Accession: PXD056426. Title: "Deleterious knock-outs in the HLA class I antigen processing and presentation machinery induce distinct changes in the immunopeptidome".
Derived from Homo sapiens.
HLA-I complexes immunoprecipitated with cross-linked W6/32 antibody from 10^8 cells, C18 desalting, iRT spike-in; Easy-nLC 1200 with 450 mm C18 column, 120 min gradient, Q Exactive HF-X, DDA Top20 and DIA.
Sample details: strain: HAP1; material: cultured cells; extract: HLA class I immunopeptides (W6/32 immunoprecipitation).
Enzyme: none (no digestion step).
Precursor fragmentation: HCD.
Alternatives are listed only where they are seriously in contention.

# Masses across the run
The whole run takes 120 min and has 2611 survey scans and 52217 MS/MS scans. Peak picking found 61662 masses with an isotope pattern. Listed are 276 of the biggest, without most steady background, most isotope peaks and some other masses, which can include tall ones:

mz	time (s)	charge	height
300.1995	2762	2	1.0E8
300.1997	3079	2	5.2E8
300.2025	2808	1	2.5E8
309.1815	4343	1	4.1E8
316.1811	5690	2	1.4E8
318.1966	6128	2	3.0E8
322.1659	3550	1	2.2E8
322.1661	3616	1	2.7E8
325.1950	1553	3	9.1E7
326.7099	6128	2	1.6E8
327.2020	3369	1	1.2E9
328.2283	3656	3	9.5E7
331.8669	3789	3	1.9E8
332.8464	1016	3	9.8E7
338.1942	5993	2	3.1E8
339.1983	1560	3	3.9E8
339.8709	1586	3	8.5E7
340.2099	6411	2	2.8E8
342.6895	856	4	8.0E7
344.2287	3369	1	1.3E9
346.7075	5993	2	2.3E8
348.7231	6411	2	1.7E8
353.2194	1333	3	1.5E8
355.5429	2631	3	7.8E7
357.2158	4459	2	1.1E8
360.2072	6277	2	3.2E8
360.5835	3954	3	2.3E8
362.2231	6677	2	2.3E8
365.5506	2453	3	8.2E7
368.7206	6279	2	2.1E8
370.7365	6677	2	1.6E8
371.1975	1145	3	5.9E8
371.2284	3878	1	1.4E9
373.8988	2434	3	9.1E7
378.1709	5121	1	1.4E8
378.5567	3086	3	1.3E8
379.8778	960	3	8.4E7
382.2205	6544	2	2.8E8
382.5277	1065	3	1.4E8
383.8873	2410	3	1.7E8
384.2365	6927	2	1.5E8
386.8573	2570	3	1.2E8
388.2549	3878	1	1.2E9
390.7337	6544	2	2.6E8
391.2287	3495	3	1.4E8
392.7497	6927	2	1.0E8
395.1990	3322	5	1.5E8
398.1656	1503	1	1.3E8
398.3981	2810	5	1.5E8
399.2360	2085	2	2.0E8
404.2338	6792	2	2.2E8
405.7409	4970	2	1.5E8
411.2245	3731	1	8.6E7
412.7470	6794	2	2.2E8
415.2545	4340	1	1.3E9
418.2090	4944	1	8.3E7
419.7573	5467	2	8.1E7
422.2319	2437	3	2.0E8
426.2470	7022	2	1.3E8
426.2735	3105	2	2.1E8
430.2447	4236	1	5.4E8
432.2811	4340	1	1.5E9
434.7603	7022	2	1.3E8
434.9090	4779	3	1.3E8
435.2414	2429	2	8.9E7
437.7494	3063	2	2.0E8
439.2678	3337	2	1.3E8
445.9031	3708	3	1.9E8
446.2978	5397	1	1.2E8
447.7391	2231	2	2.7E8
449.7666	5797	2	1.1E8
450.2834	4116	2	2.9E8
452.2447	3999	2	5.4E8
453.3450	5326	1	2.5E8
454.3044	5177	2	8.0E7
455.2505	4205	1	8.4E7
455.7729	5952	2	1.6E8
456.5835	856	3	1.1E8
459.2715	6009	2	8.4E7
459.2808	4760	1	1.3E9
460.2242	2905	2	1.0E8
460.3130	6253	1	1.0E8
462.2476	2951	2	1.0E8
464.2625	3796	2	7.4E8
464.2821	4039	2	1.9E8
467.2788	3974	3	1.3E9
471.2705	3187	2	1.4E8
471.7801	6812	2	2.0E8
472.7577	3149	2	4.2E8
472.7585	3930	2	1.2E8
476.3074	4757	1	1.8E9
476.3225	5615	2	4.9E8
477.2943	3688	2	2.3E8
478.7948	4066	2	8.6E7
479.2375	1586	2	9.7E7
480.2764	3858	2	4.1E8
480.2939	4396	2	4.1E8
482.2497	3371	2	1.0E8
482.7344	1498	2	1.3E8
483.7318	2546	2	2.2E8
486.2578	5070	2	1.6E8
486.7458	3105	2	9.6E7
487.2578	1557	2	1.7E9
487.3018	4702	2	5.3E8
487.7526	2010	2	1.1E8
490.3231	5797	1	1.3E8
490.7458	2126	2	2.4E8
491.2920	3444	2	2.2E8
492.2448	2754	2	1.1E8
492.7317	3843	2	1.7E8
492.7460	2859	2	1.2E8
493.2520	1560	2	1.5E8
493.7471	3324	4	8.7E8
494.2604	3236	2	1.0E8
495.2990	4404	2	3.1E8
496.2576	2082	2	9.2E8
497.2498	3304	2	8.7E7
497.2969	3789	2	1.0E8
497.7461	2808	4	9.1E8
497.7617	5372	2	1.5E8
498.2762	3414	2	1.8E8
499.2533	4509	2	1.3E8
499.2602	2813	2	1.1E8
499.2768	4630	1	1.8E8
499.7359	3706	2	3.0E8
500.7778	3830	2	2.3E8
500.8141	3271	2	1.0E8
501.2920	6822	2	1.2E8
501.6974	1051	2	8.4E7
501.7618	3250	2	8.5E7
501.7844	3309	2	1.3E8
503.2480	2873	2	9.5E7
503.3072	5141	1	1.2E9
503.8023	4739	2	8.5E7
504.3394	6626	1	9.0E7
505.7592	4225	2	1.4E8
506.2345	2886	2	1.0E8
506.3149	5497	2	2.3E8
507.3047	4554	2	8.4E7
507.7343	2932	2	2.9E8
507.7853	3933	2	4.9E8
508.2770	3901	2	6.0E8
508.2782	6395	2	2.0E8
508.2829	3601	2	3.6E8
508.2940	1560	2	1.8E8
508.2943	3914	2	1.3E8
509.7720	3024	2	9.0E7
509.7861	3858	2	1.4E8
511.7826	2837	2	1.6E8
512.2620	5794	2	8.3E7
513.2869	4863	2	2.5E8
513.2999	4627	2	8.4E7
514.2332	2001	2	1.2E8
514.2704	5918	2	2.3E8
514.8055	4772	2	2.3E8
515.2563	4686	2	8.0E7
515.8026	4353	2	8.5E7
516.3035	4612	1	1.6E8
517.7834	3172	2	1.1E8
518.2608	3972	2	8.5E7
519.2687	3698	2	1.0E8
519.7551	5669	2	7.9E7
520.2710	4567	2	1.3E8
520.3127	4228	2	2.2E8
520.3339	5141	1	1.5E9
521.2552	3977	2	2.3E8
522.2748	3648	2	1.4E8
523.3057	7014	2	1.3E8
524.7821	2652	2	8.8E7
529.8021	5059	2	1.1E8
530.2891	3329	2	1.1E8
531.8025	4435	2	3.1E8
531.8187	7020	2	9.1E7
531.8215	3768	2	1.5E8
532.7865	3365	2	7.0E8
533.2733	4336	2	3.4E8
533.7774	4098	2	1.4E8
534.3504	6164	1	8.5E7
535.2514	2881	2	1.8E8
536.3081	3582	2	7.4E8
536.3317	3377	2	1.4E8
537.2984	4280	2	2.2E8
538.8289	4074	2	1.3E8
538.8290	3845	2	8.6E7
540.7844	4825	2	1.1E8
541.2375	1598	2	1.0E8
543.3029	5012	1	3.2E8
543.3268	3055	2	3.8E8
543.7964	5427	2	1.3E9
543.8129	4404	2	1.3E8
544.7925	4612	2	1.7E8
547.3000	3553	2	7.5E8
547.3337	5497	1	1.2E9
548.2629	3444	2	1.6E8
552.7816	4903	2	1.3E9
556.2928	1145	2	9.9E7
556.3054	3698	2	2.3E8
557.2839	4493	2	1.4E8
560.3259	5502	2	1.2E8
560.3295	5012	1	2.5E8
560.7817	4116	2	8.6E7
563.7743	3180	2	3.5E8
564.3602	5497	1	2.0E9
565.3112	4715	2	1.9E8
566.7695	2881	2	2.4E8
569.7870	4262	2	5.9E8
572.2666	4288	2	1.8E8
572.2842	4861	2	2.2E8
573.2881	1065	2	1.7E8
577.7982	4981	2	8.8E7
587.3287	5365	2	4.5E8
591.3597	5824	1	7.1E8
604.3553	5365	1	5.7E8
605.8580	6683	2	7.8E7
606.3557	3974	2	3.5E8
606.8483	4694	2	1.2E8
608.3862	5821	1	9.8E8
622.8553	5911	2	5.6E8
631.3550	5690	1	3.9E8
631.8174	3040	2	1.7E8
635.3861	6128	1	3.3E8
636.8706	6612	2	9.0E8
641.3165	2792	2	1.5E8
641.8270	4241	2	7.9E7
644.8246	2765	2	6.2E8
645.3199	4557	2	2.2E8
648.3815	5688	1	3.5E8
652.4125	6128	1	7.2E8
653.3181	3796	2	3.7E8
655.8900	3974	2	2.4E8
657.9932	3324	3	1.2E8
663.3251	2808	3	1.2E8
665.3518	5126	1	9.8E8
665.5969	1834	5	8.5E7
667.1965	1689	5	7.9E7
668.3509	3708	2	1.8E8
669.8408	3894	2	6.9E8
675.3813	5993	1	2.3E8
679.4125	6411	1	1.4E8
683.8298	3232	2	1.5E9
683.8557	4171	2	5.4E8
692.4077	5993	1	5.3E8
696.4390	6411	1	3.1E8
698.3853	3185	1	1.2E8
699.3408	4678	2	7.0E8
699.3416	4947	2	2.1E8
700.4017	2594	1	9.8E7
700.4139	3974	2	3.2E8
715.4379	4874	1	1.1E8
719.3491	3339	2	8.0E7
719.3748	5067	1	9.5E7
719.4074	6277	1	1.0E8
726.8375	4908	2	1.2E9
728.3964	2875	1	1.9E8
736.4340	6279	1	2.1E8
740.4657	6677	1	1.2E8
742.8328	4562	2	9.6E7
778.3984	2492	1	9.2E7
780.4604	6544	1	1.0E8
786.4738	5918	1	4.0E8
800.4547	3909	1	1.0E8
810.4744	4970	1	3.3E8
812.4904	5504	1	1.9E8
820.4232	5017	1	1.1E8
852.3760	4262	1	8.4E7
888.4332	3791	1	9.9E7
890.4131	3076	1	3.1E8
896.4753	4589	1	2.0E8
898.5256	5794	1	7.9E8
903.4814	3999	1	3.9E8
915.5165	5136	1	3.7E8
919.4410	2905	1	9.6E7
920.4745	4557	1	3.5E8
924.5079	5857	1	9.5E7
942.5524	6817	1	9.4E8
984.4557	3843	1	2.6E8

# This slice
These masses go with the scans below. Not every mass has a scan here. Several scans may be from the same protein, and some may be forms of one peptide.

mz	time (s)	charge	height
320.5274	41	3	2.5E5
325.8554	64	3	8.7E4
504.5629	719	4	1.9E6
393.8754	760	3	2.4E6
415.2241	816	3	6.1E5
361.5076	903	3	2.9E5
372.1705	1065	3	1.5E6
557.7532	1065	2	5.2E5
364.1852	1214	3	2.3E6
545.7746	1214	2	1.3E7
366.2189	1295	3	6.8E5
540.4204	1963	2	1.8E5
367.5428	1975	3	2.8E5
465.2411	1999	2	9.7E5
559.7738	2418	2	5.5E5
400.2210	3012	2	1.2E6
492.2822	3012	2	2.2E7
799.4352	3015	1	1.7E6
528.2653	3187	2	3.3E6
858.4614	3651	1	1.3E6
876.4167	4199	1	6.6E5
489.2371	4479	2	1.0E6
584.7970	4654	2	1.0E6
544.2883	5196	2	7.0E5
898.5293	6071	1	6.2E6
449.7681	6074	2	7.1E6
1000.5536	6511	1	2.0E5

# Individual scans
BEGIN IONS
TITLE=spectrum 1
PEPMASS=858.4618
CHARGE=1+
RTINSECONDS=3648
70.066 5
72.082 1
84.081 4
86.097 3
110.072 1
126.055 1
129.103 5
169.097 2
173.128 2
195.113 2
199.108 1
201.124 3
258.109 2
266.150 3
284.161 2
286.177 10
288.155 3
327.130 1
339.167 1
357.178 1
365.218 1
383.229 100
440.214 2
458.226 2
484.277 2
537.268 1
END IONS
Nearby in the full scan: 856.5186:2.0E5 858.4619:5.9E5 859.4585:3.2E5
Top hit: SISSTPPAV (80%); LSSSTPGLP (10%)
More than one sequence is compatible with the scan.
Peak annotations, taking the likeliest candidate:
| m/z | ion |
|---|---|
| 70.066 | imm(P) |
| 72.082 | imm(V) |
| 86.097 | imm(L/I) |
| 169.097 | internal PA |
| 173.128 | a2 |
| 195.113 | internal PP |
| 199.108 | internal TP |
| 201.124 | b2 |
| 266.150 | internal PPA |
| 286.177 | y3 |
| 288.155 | b3 |
| 357.178 | b4-H2O |
| 365.218 | y4-H2O |
| 383.229 | y4 |
| 458.226 | b5-H2O |
| 484.277 | y5 |

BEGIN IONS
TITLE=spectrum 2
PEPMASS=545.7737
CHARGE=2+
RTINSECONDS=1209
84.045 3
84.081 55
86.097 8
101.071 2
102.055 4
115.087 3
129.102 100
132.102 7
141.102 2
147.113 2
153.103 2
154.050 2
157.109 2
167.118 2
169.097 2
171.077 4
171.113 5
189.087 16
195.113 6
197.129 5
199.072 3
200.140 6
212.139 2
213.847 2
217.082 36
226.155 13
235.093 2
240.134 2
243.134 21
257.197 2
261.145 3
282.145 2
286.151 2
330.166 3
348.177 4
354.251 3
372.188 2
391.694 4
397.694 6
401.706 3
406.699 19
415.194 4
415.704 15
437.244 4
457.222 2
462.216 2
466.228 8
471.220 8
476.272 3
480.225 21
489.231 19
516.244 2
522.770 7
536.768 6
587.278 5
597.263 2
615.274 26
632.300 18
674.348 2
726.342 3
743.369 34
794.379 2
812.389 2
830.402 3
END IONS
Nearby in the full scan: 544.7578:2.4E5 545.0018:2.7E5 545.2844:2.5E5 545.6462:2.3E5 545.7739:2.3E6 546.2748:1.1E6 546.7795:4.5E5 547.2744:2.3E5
Top hit: REEEAKSEL (99%)
Peak annotations:
| m/z | ion |
|---|---|
| 84.045 | imm(E-H2O) |
| 84.081 | imm(K-NH3) |
| 86.097 | imm(L/I) |
| 102.055 | imm(E) |
| 132.102 | y1 |
| 243.134 | y2-H2O |
| 261.145 | y2 |
| 286.151 | b2 |
| 330.166 | y3-H2O |
| 348.177 | y3 |
| 372.188 | b6²⁺ |
| 406.699 | b7-H2O²⁺ |
| 415.194 | b3 |
| 415.704 | b7²⁺ |
| 471.220 | b8-H2O²⁺ |
| 476.272 | y4 |
| 480.225 | b8²⁺ |
| 536.768 | parent-H2O²⁺ |
| 587.278 | a5 |
| 597.263 | b5-H2O |
| 615.274 | b5 |
| 726.342 | b6-NH3 |
| 743.369 | b6 |
| 812.389 | b7-H2O |
| 830.402 | b7 |

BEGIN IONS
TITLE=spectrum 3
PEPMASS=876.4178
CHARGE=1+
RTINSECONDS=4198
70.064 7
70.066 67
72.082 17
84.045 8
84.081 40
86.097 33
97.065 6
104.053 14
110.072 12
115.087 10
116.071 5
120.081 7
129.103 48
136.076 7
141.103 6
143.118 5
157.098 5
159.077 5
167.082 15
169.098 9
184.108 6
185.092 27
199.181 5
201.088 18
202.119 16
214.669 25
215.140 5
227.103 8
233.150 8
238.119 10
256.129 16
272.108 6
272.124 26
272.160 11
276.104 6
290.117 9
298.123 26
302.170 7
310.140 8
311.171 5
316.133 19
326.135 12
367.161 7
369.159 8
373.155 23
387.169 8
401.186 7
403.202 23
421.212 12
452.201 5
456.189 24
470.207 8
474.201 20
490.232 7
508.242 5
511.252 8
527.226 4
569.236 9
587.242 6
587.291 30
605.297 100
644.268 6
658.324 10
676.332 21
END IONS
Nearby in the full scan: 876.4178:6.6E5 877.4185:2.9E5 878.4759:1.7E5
Top hit: AEAPSMGTL (99%)
Peak annotations:
| m/z | ion |
|---|---|
| 70.066 | imm(P) |
| 84.045 | imm(E-H2O) |
| 86.097 | imm(L/I) |
| 104.053 | imm(M) |
| 141.103 | internal AP-CO |
| 157.098 | internal PS-CO |
| 159.077 | internal GT |
| 167.082 | internal PS-H2O |
| 169.098 | internal AP |
| 185.092 | internal PS |
| 201.088 | b2 |
| 215.140 | y2-H2O |
| 233.150 | y2 |
| 238.119 | internal APS-H2O |
| 256.129 | internal APS |
| 272.108 | internal MGT-H2O |
| 272.124 | b3 |
| 272.160 | y3-H2O |
| 290.117 | internal MGT |
| 298.123 | internal PSM-H2O |
| 316.133 | internal PSM |
| 373.155 | internal PSMG |
| 387.169 | internal APSM |
| 403.202 | y4-H2O |
| 421.212 | y4 |
| 474.201 | internal PSMGT |
| 490.232 | y5-H2O |
| 508.242 | y5 |
| 569.236 | b6-H2O |
| 587.242 | b6 |
| 587.291 | y6-H2O |
| 605.297 | y6 |
| 644.268 | b7 |
| 658.324 | y7-H2O |
| 676.332 | y7 |

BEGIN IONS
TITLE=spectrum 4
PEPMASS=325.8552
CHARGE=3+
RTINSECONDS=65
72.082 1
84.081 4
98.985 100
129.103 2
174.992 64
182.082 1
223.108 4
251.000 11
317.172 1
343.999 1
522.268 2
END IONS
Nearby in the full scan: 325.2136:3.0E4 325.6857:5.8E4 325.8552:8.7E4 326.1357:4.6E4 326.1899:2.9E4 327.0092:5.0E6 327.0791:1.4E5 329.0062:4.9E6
Top hit: none found

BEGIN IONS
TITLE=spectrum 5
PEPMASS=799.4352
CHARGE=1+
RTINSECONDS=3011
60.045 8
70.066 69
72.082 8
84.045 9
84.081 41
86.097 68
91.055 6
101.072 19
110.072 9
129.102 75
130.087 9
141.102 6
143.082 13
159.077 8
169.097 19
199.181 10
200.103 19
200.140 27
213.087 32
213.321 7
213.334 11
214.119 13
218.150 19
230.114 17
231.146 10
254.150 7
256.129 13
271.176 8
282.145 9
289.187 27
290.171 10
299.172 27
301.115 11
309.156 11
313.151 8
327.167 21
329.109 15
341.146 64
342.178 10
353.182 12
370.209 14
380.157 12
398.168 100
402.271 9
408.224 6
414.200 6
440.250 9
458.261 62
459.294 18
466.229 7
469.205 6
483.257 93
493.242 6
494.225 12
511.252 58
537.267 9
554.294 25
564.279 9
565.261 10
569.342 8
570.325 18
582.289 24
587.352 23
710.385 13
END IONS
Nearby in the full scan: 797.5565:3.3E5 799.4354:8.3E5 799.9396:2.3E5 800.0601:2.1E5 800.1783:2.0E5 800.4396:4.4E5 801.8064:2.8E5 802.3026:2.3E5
Top hit: PDQGIAKA (99%)
Peak annotations:
| m/z | ion |
|---|---|
| 70.066 | imm(P) |
| 84.045 | imm(Q-NH3) |
| 84.081 | imm(K-NH3) |
| 86.097 | imm(L/I) |
| 101.072 | imm(Q) |
| 200.140 | y2-H2O |
| 213.087 | b2 |
| 218.150 | y2 |
| 271.176 | y3-H2O |
| 289.187 | y3 |
| 299.172 | internal QGI |
| 301.115 | internal DQG |
| 313.151 | a3 |
| 341.146 | b3 |
| 370.209 | internal QGIA |
| 380.157 | b4-H2O |
| 398.168 | b4 |
| 402.271 | y4 |
| 414.200 | internal DQGI |
| 459.294 | y5 |
| 483.257 | a5 |
| 493.242 | b5-H2O |
| 494.225 | b5-NH3 |
| 511.252 | b5 |
| 554.294 | a6 |
| 564.279 | b6-H2O |
| 565.261 | b6-NH3 |
| 570.325 | y6-NH3 |
| 582.289 | b6 |
| 587.352 | y6 |
| 710.385 | b7 |

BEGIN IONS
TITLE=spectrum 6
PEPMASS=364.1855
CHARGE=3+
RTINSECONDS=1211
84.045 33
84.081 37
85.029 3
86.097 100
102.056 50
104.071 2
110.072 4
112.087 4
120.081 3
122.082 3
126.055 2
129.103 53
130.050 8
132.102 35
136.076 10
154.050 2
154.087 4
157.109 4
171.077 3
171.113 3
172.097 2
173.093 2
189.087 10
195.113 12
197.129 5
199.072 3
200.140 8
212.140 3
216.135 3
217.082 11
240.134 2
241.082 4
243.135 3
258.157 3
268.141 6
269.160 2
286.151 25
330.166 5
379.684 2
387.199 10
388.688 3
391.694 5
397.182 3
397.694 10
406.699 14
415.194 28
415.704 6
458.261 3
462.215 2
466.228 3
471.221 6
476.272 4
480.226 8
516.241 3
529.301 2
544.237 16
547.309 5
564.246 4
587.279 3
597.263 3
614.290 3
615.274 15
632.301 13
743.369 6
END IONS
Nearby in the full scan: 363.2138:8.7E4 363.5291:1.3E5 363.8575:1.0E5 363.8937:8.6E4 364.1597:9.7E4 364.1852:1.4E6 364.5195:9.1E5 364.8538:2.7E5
The same neutral mass as scan 2, in a different charge state and at about the same time. Recurring here: that scan's b2, b3, b5, b6, b7²⁺, b8²⁺, y1 and y4.
Top hit: REEEAKSEL (99%)
Peak annotations:
| m/z | ion |
|---|---|
| 84.045 | imm(E-H2O) |
| 84.081 | imm(K-NH3) |
| 86.097 | imm(L/I) |
| 102.056 | imm(E) |
| 112.087 | imm(R-NH3) |
| 132.102 | y1 |
| 189.087 | internal SE-CO |
| 199.072 | internal SE-H2O |
| 200.140 | internal AK |
| 216.135 | internal KS |
| 217.082 | internal SE |
| 243.135 | y2-H2O |
| 258.157 | a2 |
| 268.141 | b2-H2O |
| 286.151 | b2 |
| 330.166 | y3-H2O |
| 387.199 | a3 |
| 397.182 | b3-H2O |
| 406.699 | b7-H2O²⁺ |
| 415.194 | b3 |
| 415.704 | b7²⁺ |
| 458.261 | y4-H2O |
| 471.221 | b8-H2O²⁺ |
| 476.272 | y4 |
| 480.226 | b8²⁺ |
| 516.241 | a4 |
| 529.301 | y5-H2O |
| 544.237 | b4 |
| 547.309 | y5 |
| 587.279 | a5 |
| 597.263 | b5-H2O |
| 615.274 | b5 |
| 743.369 | b6 |

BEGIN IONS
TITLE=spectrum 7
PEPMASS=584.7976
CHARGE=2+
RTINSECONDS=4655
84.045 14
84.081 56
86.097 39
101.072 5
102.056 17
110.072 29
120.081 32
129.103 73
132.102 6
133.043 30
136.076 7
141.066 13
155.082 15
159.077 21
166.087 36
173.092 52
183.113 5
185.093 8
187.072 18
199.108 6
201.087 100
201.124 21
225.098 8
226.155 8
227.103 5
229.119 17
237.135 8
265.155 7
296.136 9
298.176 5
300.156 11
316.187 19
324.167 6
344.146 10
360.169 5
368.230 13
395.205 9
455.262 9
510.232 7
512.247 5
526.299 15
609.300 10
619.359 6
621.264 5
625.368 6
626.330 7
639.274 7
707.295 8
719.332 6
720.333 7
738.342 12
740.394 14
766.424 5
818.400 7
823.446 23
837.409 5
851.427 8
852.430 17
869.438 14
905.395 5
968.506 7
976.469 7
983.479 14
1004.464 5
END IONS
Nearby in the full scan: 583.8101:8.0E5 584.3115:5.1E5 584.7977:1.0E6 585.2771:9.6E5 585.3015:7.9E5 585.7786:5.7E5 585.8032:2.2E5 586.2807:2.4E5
Top hit: AEVEDVASHVL (99%)
Peak annotations:
| m/z | ion |
|---|---|
| 84.045 | imm(E-H2O) |
| 86.097 | imm(L/I) |
| 102.056 | imm(E) |
| 110.072 | imm(H) |
| 132.102 | y1 |
| 173.092 | a2 |
| 201.087 | b2 |
| 296.136 | internal ASH |
| 300.156 | b3 |
| 324.167 | internal SHV |
| 344.146 | internal VED |
| 368.230 | y3 |
| 395.205 | internal VASH |
| 455.262 | y4 |
| 526.299 | y5 |
| 625.368 | y6 |
| 740.394 | y7 |
| 851.427 | y8-H2O |
| 869.438 | y8 |
| 968.506 | y9 |

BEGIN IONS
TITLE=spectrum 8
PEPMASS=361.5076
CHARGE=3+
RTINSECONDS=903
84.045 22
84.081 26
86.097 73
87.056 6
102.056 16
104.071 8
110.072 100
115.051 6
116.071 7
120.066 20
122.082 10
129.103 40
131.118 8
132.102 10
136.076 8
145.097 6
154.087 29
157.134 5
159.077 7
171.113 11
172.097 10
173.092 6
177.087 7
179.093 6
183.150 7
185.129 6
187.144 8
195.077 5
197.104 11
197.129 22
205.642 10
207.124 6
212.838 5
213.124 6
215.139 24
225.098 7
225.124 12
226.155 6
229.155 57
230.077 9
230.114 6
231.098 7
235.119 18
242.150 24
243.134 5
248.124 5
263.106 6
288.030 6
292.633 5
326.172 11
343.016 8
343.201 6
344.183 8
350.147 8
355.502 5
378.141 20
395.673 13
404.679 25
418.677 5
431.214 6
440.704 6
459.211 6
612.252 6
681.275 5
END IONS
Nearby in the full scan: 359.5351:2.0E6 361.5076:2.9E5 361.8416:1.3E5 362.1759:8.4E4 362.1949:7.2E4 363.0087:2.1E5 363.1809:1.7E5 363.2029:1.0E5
Top hit: EEHPHSHPL (50%)
Peak annotations:
| m/z | ion |
|---|---|
| 84.045 | imm(E-H2O) |
| 86.097 | imm(L/I) |
| 102.056 | a1 |
| 110.072 | imm(H) |
| 132.102 | y1 |
| 229.155 | y2 |
| 231.098 | a2 |
| 344.183 | y6²⁺ |
| 350.147 | b6-H2O²⁺ |
| 355.502 | parent-H2O³⁺ |
| 378.141 | b3-H2O |
| 418.677 | b7-H2O²⁺ |
| 459.211 | internal HPHS |
| 612.252 | b5-H2O |

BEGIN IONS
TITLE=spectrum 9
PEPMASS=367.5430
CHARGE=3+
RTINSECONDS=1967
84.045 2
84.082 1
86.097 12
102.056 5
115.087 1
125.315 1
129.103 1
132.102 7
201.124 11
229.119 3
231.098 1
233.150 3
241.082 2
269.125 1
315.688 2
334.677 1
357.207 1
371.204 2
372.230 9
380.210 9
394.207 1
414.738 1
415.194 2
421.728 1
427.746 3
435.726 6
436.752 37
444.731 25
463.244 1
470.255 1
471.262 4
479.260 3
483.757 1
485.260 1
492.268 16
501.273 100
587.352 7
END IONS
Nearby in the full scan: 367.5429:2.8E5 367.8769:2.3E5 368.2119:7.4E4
Top hit: VEERPRTTL (99%)
Peak annotations:
| m/z | ion |
|---|---|
| 84.045 | imm(E-H2O) |
| 86.097 | imm(L/I) |
| 102.056 | imm(E) |
| 132.102 | y1 |
| 201.124 | a2 |
| 229.119 | b2 |
| 233.150 | y2 |
| 372.230 | y6²⁺ |
| 415.194 | internal EER |
| 427.746 | y7-H2O²⁺ |
| 436.752 | y7²⁺ |
| 485.260 | b8²⁺ |
| 492.268 | y8-H2O²⁺ |
| 501.273 | y8²⁺ |
| 587.352 | y5 |

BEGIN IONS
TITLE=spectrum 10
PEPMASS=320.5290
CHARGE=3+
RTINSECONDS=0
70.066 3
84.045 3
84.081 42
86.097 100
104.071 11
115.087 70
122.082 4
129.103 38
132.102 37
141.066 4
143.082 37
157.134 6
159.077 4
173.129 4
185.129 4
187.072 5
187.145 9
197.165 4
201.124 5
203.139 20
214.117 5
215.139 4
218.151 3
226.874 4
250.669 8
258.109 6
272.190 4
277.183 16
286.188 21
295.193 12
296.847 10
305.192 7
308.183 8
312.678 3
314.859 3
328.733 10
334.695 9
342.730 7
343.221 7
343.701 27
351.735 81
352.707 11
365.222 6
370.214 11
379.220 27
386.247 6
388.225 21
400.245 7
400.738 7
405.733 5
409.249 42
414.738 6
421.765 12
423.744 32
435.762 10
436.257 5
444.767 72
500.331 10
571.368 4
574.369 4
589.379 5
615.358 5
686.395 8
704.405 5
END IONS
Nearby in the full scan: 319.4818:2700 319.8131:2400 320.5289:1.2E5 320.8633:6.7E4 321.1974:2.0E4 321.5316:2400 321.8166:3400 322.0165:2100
Top hit: AADKRSKAL (99%)
Peak annotations:
| m/z | ion |
|---|---|
| 84.081 | imm(K-NH3) |
| 86.097 | imm(L/I) |
| 115.087 | a2 |
| 132.102 | y1 |
| 143.082 | b2 |
| 159.077 | internal AD-CO |
| 185.129 | y2-H2O |
| 187.072 | internal AD |
| 201.124 | y4-NH3²⁺ |
| 203.139 | y2 |
| 258.109 | b3 |
| 296.847 | y8³⁺ |
| 342.730 | y6-H2O²⁺ |
| 343.221 | y6-NH3²⁺ |
| 351.735 | y6²⁺ |
| 370.214 | b7-H2O²⁺ |
| 379.220 | b7²⁺ |
| 400.245 | y7-H2O²⁺ |
| 400.738 | y7-NH3²⁺ |
| 405.733 | b8-H2O²⁺ |
| 409.249 | y7²⁺ |
| 414.738 | b8²⁺ |
| 435.762 | y8-H2O²⁺ |
| 436.257 | y8-NH3²⁺ |
| 444.767 | y8²⁺ |
| 500.331 | internal KRSK |
| 574.369 | y5 |

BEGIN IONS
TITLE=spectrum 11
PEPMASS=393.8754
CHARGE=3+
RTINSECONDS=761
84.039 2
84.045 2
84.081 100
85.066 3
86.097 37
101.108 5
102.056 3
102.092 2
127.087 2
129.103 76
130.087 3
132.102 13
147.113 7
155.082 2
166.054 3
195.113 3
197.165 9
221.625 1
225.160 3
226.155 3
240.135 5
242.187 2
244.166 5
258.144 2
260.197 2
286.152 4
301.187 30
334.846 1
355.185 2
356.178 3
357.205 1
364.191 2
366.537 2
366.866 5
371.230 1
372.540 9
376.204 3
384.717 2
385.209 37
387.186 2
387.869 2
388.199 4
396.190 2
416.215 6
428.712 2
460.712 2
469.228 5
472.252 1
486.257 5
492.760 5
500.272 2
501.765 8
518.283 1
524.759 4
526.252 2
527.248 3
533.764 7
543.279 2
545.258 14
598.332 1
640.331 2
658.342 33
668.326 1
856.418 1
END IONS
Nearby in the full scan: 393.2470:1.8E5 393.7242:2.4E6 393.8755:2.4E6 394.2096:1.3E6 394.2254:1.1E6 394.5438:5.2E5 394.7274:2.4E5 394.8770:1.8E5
Top hit: REM(ox)TKEEKL (99%)
Peak annotations:
| m/z | ion |
|---|---|
| 84.045 | imm(E-H2O) |
| 84.081 | imm(K-NH3) |
| 86.097 | imm(L/I) |
| 101.108 | imm(K) |
| 102.056 | imm(E) |
| 132.102 | y1 |
| 242.187 | y2-H2O |
| 260.197 | y2 |
| 286.152 | b2 |
| 371.230 | y3-H2O |
| 372.540 | parent-CH4SO³⁺ |
| 387.186 | b6-H2O²⁺ |
| 387.869 | parent-H2O³⁺ |
| 388.199 | parent-NH3³⁺ |
| 396.190 | b6²⁺ |
| 460.712 | b7²⁺ |
| 500.272 | y4-H2O |
| 518.283 | y4 |
| 524.759 | b8²⁺ |
| 598.332 | b5-CH4SO |
| 856.418 | b7-CH4SO |

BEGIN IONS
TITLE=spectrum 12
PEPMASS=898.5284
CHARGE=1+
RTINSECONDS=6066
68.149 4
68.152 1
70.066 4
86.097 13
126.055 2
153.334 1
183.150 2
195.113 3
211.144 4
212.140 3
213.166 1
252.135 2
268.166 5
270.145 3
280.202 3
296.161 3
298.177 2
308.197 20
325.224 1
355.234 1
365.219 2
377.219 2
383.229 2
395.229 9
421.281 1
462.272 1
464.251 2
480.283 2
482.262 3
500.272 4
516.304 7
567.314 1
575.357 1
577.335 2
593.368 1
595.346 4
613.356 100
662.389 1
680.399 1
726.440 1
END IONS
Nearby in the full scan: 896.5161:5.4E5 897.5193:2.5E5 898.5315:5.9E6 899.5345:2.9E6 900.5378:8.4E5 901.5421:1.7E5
Top hit: ATIPPISSL (99%)
Peak annotations:
| m/z | ion |
|---|---|
| 70.066 | imm(P) |
| 86.097 | imm(L/I) |
| 183.150 | internal IP-CO |
| 195.113 | internal PP |
| 211.144 | internal IP |
| 298.177 | internal PIS |
| 308.197 | internal IPP |
| 355.234 | a4 |
| 365.219 | b4-H2O |
| 383.229 | b4 |
| 395.229 | internal PPIS |
| 421.281 | internal IPPI |
| 462.272 | b5-H2O |
| 480.283 | b5 |
| 482.262 | internal PPISS |
| 516.304 | y5 |
| 575.357 | b6-H2O |
| 593.368 | b6 |
| 595.346 | y6-H2O |
| 613.356 | y6 |
| 662.389 | b7-H2O |
| 680.399 | b7 |
| 726.440 | y7 |

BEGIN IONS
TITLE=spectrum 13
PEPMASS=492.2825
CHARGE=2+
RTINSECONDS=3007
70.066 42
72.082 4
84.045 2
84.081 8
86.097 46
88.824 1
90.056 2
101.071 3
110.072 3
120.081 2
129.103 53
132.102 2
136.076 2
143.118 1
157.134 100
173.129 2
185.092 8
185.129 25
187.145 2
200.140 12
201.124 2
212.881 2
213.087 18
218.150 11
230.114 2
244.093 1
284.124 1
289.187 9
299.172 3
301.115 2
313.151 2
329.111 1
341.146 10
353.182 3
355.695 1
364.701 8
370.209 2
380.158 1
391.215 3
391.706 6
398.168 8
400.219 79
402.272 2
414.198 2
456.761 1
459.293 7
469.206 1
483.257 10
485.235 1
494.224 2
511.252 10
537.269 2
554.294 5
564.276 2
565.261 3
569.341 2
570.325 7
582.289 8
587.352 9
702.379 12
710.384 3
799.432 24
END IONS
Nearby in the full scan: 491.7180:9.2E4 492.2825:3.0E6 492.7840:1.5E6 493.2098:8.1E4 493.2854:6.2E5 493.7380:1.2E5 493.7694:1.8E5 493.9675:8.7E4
Relative to scan 5, this peptide measures about 184.12 Da heavier. The peaks in common include that scan's y2, y3, y4, y5 and y6. Shifted by that mass: that scan's b4 to 582.289 (b6 here).
Top hit: ALPDQGIAKA (99%)
Peak annotations:
| m/z | ion |
|---|---|
| 70.066 | imm(P) |
| 84.045 | imm(Q-NH3) |
| 84.081 | imm(K-NH3) |
| 86.097 | imm(L/I) |
| 90.056 | y1 |
| 101.071 | imm(Q) |
| 157.134 | a2 |
| 185.092 | internal PD-CO |
| 185.129 | b2 |
| 200.140 | y2-H2O |
| 201.124 | y2-NH3 |
| 213.087 | internal PD |
| 218.150 | y2 |
| 244.093 | internal DQ |
| 289.187 | y3 |
| 299.172 | internal QGI |
| 301.115 | internal DQG |
| 341.146 | internal PDQ |
| 370.209 | internal QGIA |
| 391.215 | y8-H2O²⁺ |
| 391.706 | y8-NH3²⁺ |
| 398.168 | internal PDQG |
| 400.219 | y8²⁺ |
| 402.272 | y4 |
| 414.198 | internal DQGI |
| 456.761 | y9²⁺ |
| 459.293 | y5 |
| 511.252 | internal PDQGI |
| 554.294 | a6 |
| 564.276 | b6-H2O |
| 565.261 | b6-NH3 |
| 570.325 | y6-NH3 |
| 582.289 | b6 |
| 587.352 | y6 |
| 702.379 | y7 |
| 799.432 | y8 |

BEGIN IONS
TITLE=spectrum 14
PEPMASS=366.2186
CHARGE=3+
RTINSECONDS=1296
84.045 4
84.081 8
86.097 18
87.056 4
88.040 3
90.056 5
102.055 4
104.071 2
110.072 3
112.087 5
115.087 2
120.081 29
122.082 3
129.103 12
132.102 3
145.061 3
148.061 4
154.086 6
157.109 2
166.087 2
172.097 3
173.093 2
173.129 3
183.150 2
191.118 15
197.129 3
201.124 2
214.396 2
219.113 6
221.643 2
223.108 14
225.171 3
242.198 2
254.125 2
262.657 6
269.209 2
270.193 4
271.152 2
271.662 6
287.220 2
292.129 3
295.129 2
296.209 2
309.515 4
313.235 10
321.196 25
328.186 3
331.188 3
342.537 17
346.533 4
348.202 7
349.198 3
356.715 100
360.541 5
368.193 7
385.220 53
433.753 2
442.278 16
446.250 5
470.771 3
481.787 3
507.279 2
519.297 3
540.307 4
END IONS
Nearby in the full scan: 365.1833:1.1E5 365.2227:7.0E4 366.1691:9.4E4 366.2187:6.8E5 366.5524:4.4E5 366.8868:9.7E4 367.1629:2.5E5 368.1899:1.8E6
Top hit: RLDNRPRVA (98%)
Peak annotations:
| m/z | ion |
|---|---|
| 86.097 | imm(L/I) |
| 87.056 | imm(N) |
| 88.040 | imm(D) |
| 90.056 | y1 |
| 112.087 | imm(R-NH3) |
| 221.643 | y4²⁺ |
| 242.198 | a2 |
| 270.193 | b2 |
| 271.152 | internal NR |
| 328.186 | b5²⁺ |
| 348.202 | y6-NH3²⁺ |
| 356.715 | y6²⁺ |
| 360.541 | parent-NH3³⁺ |
| 368.193 | b3-NH3 |
| 385.220 | b3 |
| 442.278 | y4 |
| 446.250 | b7-NH3²⁺ |
| 470.771 | y8²⁺ |

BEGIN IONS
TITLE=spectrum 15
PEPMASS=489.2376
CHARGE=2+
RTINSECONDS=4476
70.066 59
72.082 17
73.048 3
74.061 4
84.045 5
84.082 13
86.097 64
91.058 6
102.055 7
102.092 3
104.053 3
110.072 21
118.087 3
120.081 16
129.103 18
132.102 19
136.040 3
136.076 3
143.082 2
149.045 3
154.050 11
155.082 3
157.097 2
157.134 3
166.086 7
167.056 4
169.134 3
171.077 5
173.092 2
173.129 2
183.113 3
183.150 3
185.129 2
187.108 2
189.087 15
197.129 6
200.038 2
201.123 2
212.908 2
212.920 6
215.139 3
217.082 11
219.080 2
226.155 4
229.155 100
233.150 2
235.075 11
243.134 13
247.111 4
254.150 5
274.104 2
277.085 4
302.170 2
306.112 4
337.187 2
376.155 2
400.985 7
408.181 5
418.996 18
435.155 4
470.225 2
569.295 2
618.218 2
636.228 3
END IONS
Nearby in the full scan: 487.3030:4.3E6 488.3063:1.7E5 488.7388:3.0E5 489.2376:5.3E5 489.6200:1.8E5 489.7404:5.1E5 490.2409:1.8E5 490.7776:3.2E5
Top hit: SM(ox)AENSIPL (99%)
Peak annotations:
| m/z | ion |
|---|---|
| 70.066 | imm(P) |
| 84.045 | imm(E-H2O) |
| 86.097 | imm(L/I) |
| 102.055 | imm(E) |
| 104.053 | imm(M) |
| 132.102 | y1 |
| 171.077 | b2-CH4SO |
| 173.129 | internal SI-CO |
| 183.113 | internal SI-H2O |
| 201.123 | internal SI |
| 219.080 | internal M(ox)A |
| 229.155 | y2 |
| 235.075 | b2 |
| 306.112 | b3 |
| 435.155 | b4 |
| 618.218 | b6-H2O |
| 636.228 | b6 |

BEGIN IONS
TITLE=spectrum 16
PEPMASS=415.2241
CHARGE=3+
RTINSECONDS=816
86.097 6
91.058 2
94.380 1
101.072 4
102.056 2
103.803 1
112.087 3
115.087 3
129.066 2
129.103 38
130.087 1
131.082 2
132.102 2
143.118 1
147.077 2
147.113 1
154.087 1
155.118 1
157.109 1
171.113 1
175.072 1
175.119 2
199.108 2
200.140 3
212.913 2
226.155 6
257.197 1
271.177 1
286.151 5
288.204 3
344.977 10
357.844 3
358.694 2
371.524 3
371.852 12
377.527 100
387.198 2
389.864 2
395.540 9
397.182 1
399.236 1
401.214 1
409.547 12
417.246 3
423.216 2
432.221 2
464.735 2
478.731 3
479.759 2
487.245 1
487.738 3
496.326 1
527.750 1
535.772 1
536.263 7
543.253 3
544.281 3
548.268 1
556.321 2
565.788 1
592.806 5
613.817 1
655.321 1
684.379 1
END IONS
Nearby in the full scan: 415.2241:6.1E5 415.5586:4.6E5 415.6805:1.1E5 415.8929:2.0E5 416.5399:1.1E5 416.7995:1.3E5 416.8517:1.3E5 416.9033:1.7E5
Top hit: REEQQRERL (99%)
Peak annotations:
| m/z | ion |
|---|---|
| 86.097 | imm(L/I) |
| 101.072 | imm(Q) |
| 102.056 | imm(E) |
| 112.087 | imm(R-NH3) |
| 132.102 | y1 |
| 271.177 | y2-NH3 |
| 286.151 | b2 |
| 288.204 | y2 |
| 387.198 | a3 |
| 397.182 | b3-H2O |
| 399.236 | y3-H2O |
| 409.547 | parent-NH3³⁺ |
| 417.246 | y3 |
| 478.731 | b7²⁺ |
| 479.759 | y7²⁺ |
| 543.253 | b4 |
| 544.281 | y8²⁺ |
| 548.268 | b8-NH3²⁺ |
| 556.321 | y4-NH3 |
| 684.379 | y5-NH3 |

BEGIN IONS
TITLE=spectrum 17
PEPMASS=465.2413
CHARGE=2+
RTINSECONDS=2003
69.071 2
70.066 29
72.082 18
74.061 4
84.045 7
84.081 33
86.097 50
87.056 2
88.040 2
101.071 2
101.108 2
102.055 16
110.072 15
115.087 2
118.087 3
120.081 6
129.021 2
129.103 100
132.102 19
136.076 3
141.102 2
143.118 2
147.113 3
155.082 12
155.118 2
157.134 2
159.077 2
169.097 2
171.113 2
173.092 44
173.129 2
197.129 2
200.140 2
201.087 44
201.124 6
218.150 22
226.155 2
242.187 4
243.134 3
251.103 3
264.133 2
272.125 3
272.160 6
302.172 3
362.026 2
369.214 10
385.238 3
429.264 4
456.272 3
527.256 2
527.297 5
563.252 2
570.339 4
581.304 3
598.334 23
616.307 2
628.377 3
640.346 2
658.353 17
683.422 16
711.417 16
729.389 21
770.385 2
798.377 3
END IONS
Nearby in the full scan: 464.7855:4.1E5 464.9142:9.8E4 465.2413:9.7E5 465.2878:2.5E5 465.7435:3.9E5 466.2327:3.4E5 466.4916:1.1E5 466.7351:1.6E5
Top hit: no peptide assigned

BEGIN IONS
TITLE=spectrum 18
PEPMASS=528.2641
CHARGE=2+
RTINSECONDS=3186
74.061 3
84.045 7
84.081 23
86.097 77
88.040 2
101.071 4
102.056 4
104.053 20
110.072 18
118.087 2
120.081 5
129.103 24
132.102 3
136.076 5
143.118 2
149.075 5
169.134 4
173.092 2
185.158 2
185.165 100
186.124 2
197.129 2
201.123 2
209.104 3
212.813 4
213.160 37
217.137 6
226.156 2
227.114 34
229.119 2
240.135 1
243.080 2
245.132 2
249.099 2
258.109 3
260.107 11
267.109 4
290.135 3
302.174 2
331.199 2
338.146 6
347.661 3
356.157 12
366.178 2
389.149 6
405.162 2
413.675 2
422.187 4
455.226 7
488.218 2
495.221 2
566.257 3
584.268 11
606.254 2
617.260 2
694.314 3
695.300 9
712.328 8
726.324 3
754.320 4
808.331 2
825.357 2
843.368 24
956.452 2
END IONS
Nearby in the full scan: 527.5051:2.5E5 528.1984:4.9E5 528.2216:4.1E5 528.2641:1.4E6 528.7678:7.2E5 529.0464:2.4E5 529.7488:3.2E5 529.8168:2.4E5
Top hit: VIMQEVEHA (99%)
Peak annotations:
| m/z | ion |
|---|---|
| 84.045 | imm(E-H2O) |
| 86.097 | imm(L/I) |
| 101.071 | imm(Q) |
| 102.056 | imm(E) |
| 104.053 | imm(M) |
| 110.072 | imm(H) |
| 185.165 | a2 |
| 201.123 | internal EV-CO |
| 209.104 | y2-H2O |
| 213.160 | b2 |
| 217.137 | internal IM-CO |
| 227.114 | y2 |
| 229.119 | internal EV |
| 245.132 | internal IM |
| 249.099 | internal EH-H2O |
| 258.109 | internal QE |
| 260.107 | internal MQ |
| 267.109 | internal EH |
| 338.146 | y3-H2O |
| 347.661 | y6-H2O²⁺ |
| 356.157 | y3 |
| 366.178 | internal VEH |
| 389.149 | internal MQE |
| 413.675 | y7-NH3²⁺ |
| 422.187 | y7²⁺ |
| 455.226 | y4 |
| 488.218 | internal MQEV |
| 495.221 | internal EVEH |
| 566.257 | y5-H2O |
| 584.268 | y5 |
| 694.314 | y6-H2O |
| 695.300 | y6-NH3 |
| 712.328 | y6 |
| 825.357 | y7-H2O |
| 843.368 | y7 |
| 956.452 | y8 |

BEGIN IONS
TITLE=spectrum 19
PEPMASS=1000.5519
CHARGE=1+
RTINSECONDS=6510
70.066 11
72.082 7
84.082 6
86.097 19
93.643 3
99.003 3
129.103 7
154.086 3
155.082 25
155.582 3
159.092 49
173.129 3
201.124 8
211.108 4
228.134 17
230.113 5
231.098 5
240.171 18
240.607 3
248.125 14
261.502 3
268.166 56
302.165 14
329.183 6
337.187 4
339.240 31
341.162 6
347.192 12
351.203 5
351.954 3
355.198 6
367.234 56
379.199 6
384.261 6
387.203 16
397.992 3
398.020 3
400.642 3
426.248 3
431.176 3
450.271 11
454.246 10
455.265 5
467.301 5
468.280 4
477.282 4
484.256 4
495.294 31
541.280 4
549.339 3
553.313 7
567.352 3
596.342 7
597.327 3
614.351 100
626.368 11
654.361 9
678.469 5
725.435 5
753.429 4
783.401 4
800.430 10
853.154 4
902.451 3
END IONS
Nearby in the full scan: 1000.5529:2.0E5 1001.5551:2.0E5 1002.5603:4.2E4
Top hit: SLWPGIVQT (99%)
Peak annotations:
| m/z | ion |
|---|---|
| 70.066 | imm(P) |
| 72.082 | imm(V) |
| 86.097 | imm(L/I) |
| 159.092 | imm(W) |
| 173.129 | a2 |
| 201.124 | b2 |
| 230.113 | y2-H2O |
| 248.125 | y2 |
| 268.166 | internal PGI |
| 329.183 | y3-H2O |
| 341.162 | internal WPG |
| 347.192 | y3 |
| 367.234 | internal PGIV |
| 387.203 | b3 |
| 454.246 | internal LWPG |
| 484.256 | b4 |
| 495.294 | internal PGIVQ |
| 541.280 | b5 |
| 596.342 | y6-H2O |
| 597.327 | y6-NH3 |
| 614.351 | y6 |
| 626.368 | a6 |
| 654.361 | b6 |
| 725.435 | a7 |
| 753.429 | b7 |
| 783.401 | y7-NH3 |
| 800.430 | y7 |

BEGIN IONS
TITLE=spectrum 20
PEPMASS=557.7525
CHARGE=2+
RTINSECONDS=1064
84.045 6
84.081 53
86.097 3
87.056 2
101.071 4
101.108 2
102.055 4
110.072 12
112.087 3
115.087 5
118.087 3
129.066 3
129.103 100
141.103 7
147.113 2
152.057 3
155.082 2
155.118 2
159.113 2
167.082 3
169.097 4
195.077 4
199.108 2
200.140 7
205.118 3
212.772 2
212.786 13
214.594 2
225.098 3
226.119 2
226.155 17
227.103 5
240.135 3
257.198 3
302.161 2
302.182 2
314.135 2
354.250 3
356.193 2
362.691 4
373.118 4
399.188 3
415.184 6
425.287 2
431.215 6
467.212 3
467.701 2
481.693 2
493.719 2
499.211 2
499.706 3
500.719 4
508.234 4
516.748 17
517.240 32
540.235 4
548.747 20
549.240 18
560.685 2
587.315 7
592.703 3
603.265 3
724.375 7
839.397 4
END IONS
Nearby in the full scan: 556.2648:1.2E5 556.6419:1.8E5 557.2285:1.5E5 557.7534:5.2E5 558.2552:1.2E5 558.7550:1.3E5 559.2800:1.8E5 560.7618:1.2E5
Top hit: QM(ox)DHRPESV (99%)
Peak annotations:
| m/z | ion |
|---|---|
| 84.045 | imm(E-H2O) |
| 101.071 | a1 |
| 102.055 | imm(E) |
| 110.072 | imm(H) |
| 112.087 | imm(R-NH3) |
| 118.087 | y1 |
| 205.118 | y2 |
| 314.135 | internal PES |
| 362.691 | y6²⁺ |
| 373.118 | b3-H2O |
| 431.215 | y4 |
| 493.719 | y8²⁺ |
| 499.211 | b8²⁺ |
| 548.747 | parent-H2O²⁺ |
| 549.240 | parent-NH3²⁺ |
| 587.315 | y5 |
| 724.375 | y6 |
| 839.397 | y7 |

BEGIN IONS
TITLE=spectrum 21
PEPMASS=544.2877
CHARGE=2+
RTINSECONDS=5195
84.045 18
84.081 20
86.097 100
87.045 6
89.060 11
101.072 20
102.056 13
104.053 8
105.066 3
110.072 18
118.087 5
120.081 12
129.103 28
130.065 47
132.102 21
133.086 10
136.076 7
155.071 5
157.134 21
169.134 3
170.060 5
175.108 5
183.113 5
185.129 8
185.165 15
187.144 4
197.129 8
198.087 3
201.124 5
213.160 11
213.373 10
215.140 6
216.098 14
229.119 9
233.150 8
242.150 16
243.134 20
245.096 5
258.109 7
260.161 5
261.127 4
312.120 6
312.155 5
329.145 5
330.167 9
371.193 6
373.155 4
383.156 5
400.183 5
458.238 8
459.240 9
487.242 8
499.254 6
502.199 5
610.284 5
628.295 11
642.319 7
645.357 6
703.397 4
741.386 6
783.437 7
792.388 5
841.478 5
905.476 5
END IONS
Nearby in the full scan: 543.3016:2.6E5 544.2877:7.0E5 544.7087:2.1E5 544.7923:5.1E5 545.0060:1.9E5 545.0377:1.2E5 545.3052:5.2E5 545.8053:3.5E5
Top hit: QEAAVELSQL (99%)
Peak annotations:
| m/z | ion |
|---|---|
| 84.045 | imm(E-H2O) |
| 86.097 | imm(L/I) |
| 101.072 | a1 |
| 102.056 | imm(E) |
| 132.102 | y1 |
| 242.150 | y2-H2O |
| 243.134 | y2-NH3 |
| 258.109 | b2 |
| 260.161 | y2 |
| 312.120 | b3-NH3 |
| 329.145 | b3 |
| 330.167 | y3-NH3 |
| 371.193 | internal EAAV |
| 383.156 | b4-NH3 |
| 400.183 | b4 |
| 499.254 | b5 |
| 610.284 | b6-H2O |
| 628.295 | b6 |
| 741.386 | b7 |

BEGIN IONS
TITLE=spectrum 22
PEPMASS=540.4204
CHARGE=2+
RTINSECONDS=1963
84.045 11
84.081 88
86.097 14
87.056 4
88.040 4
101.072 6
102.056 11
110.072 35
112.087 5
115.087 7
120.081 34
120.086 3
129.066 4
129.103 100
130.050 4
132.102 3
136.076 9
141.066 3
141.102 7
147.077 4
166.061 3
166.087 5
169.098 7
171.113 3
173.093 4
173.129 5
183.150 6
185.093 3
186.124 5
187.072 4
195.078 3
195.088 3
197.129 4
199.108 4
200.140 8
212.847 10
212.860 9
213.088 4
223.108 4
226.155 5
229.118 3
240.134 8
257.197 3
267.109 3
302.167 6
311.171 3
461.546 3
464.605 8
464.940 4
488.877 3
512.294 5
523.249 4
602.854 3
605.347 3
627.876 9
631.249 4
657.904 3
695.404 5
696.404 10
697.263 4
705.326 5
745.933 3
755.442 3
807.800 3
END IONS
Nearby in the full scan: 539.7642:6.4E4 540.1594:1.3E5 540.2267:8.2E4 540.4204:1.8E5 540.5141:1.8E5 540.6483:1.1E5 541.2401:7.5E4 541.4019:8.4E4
Top hit: no reliable match

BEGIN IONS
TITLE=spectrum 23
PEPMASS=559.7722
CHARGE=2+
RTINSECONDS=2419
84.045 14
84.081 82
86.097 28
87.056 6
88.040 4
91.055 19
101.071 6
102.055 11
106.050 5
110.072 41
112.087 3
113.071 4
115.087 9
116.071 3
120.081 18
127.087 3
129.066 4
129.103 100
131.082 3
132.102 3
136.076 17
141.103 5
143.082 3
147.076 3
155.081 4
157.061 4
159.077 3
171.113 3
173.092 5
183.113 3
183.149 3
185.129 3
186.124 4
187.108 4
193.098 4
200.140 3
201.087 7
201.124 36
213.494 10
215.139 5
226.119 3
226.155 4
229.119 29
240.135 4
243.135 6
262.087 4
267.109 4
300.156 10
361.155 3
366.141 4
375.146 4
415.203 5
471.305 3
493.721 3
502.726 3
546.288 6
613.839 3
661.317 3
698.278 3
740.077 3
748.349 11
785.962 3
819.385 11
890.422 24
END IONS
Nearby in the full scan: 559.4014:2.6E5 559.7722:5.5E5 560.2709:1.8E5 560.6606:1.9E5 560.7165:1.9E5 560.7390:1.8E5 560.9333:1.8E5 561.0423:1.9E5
Top hit: VEAASDEERL (99%)
Peak annotations:
| m/z | ion |
|---|---|
| 84.045 | imm(E-H2O) |
| 86.097 | imm(L/I) |
| 88.040 | imm(D) |
| 102.055 | imm(E) |
| 112.087 | imm(R-NH3) |
| 132.102 | y1 |
| 201.124 | a2 |
| 229.119 | b2 |
| 300.156 | b3 |
| 546.288 | y4 |
| 661.317 | y5 |
| 748.349 | y6 |
| 819.385 | y7 |
| 890.422 | y8 |

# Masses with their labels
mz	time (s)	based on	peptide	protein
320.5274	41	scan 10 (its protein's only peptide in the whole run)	AADKRSKAL	ATP5MJ (rests on one peptide)
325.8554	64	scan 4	unassigned	-
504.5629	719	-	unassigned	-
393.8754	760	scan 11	REM(ox)TKEEKL	EIF2B4
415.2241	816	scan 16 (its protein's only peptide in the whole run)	REEQQRERL	SIRT7 (rests on one peptide)
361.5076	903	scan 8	EEHPHSHPL (only a guess)	FOXP1, if the peptide is right
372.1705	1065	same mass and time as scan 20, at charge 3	QM(ox)DHRPESV	DONSON
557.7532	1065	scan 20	QM(ox)DHRPESV	DONSON
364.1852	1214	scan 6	REEEAKSEL	EIF2B4
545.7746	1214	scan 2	REEEAKSEL	EIF2B4
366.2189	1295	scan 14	RLDNRPRVA	DONSON
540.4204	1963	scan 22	unassigned	-
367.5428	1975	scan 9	VEERPRTTL	HLTF
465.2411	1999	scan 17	unassigned	-
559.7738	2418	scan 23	VEAASDEERL	HPF1
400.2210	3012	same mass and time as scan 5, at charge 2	PDQGIAKA	IGBP1 (or a close relative)
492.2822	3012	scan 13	ALPDQGIAKA	IGBP1
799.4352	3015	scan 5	PDQGIAKA	IGBP1 (or a close relative)
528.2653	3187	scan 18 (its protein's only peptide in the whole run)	VIMQEVEHA	PARM1 (rests on one peptide)
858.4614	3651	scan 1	SISSTPPAV (uncertain)	GORASP2, if the peptide is right
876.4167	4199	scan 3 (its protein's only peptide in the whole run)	AEAPSMGTL	SLC12A4 (rests on one peptide)
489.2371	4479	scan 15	SM(ox)AENSIPL	FOXP1
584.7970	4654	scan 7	AEVEDVASHVL	MMS22L
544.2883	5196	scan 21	QEAAVELSQL	UQCRFS1 (or a close relative)
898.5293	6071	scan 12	ATIPPISSL	MMS22L
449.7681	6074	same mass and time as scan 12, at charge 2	ATIPPISSL	MMS22L
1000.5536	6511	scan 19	SLWPGIVQT	DHRS1

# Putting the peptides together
- Scans 2, 6 and 11: 2 peptides of Translation initiation factor eIF2B subunit delta (EIF2B4, Q9UI10). These scans cover residues 29-37 and 292-300 of its 523 residues.
- Scans 5 and 13: 2 peptides of Immunoglobulin-binding protein 1 (IGBP1, P78318). These scans cover residues 279-288 of its 339 residues. 1 of the peptides could also come from a close relative.
- Scans 7 and 12: 2 peptides of Protein MMS22-like (MMS22L, Q6ZRQ5). These scans cover residues 542-552 and 1057-1065 of its 1243 residues.
- Scans 14 and 20: 2 peptides of Protein downstream neighbor of Son (DONSON, Q9NYP3). These scans cover residues 82-90 and 392-400 of its 566 residues.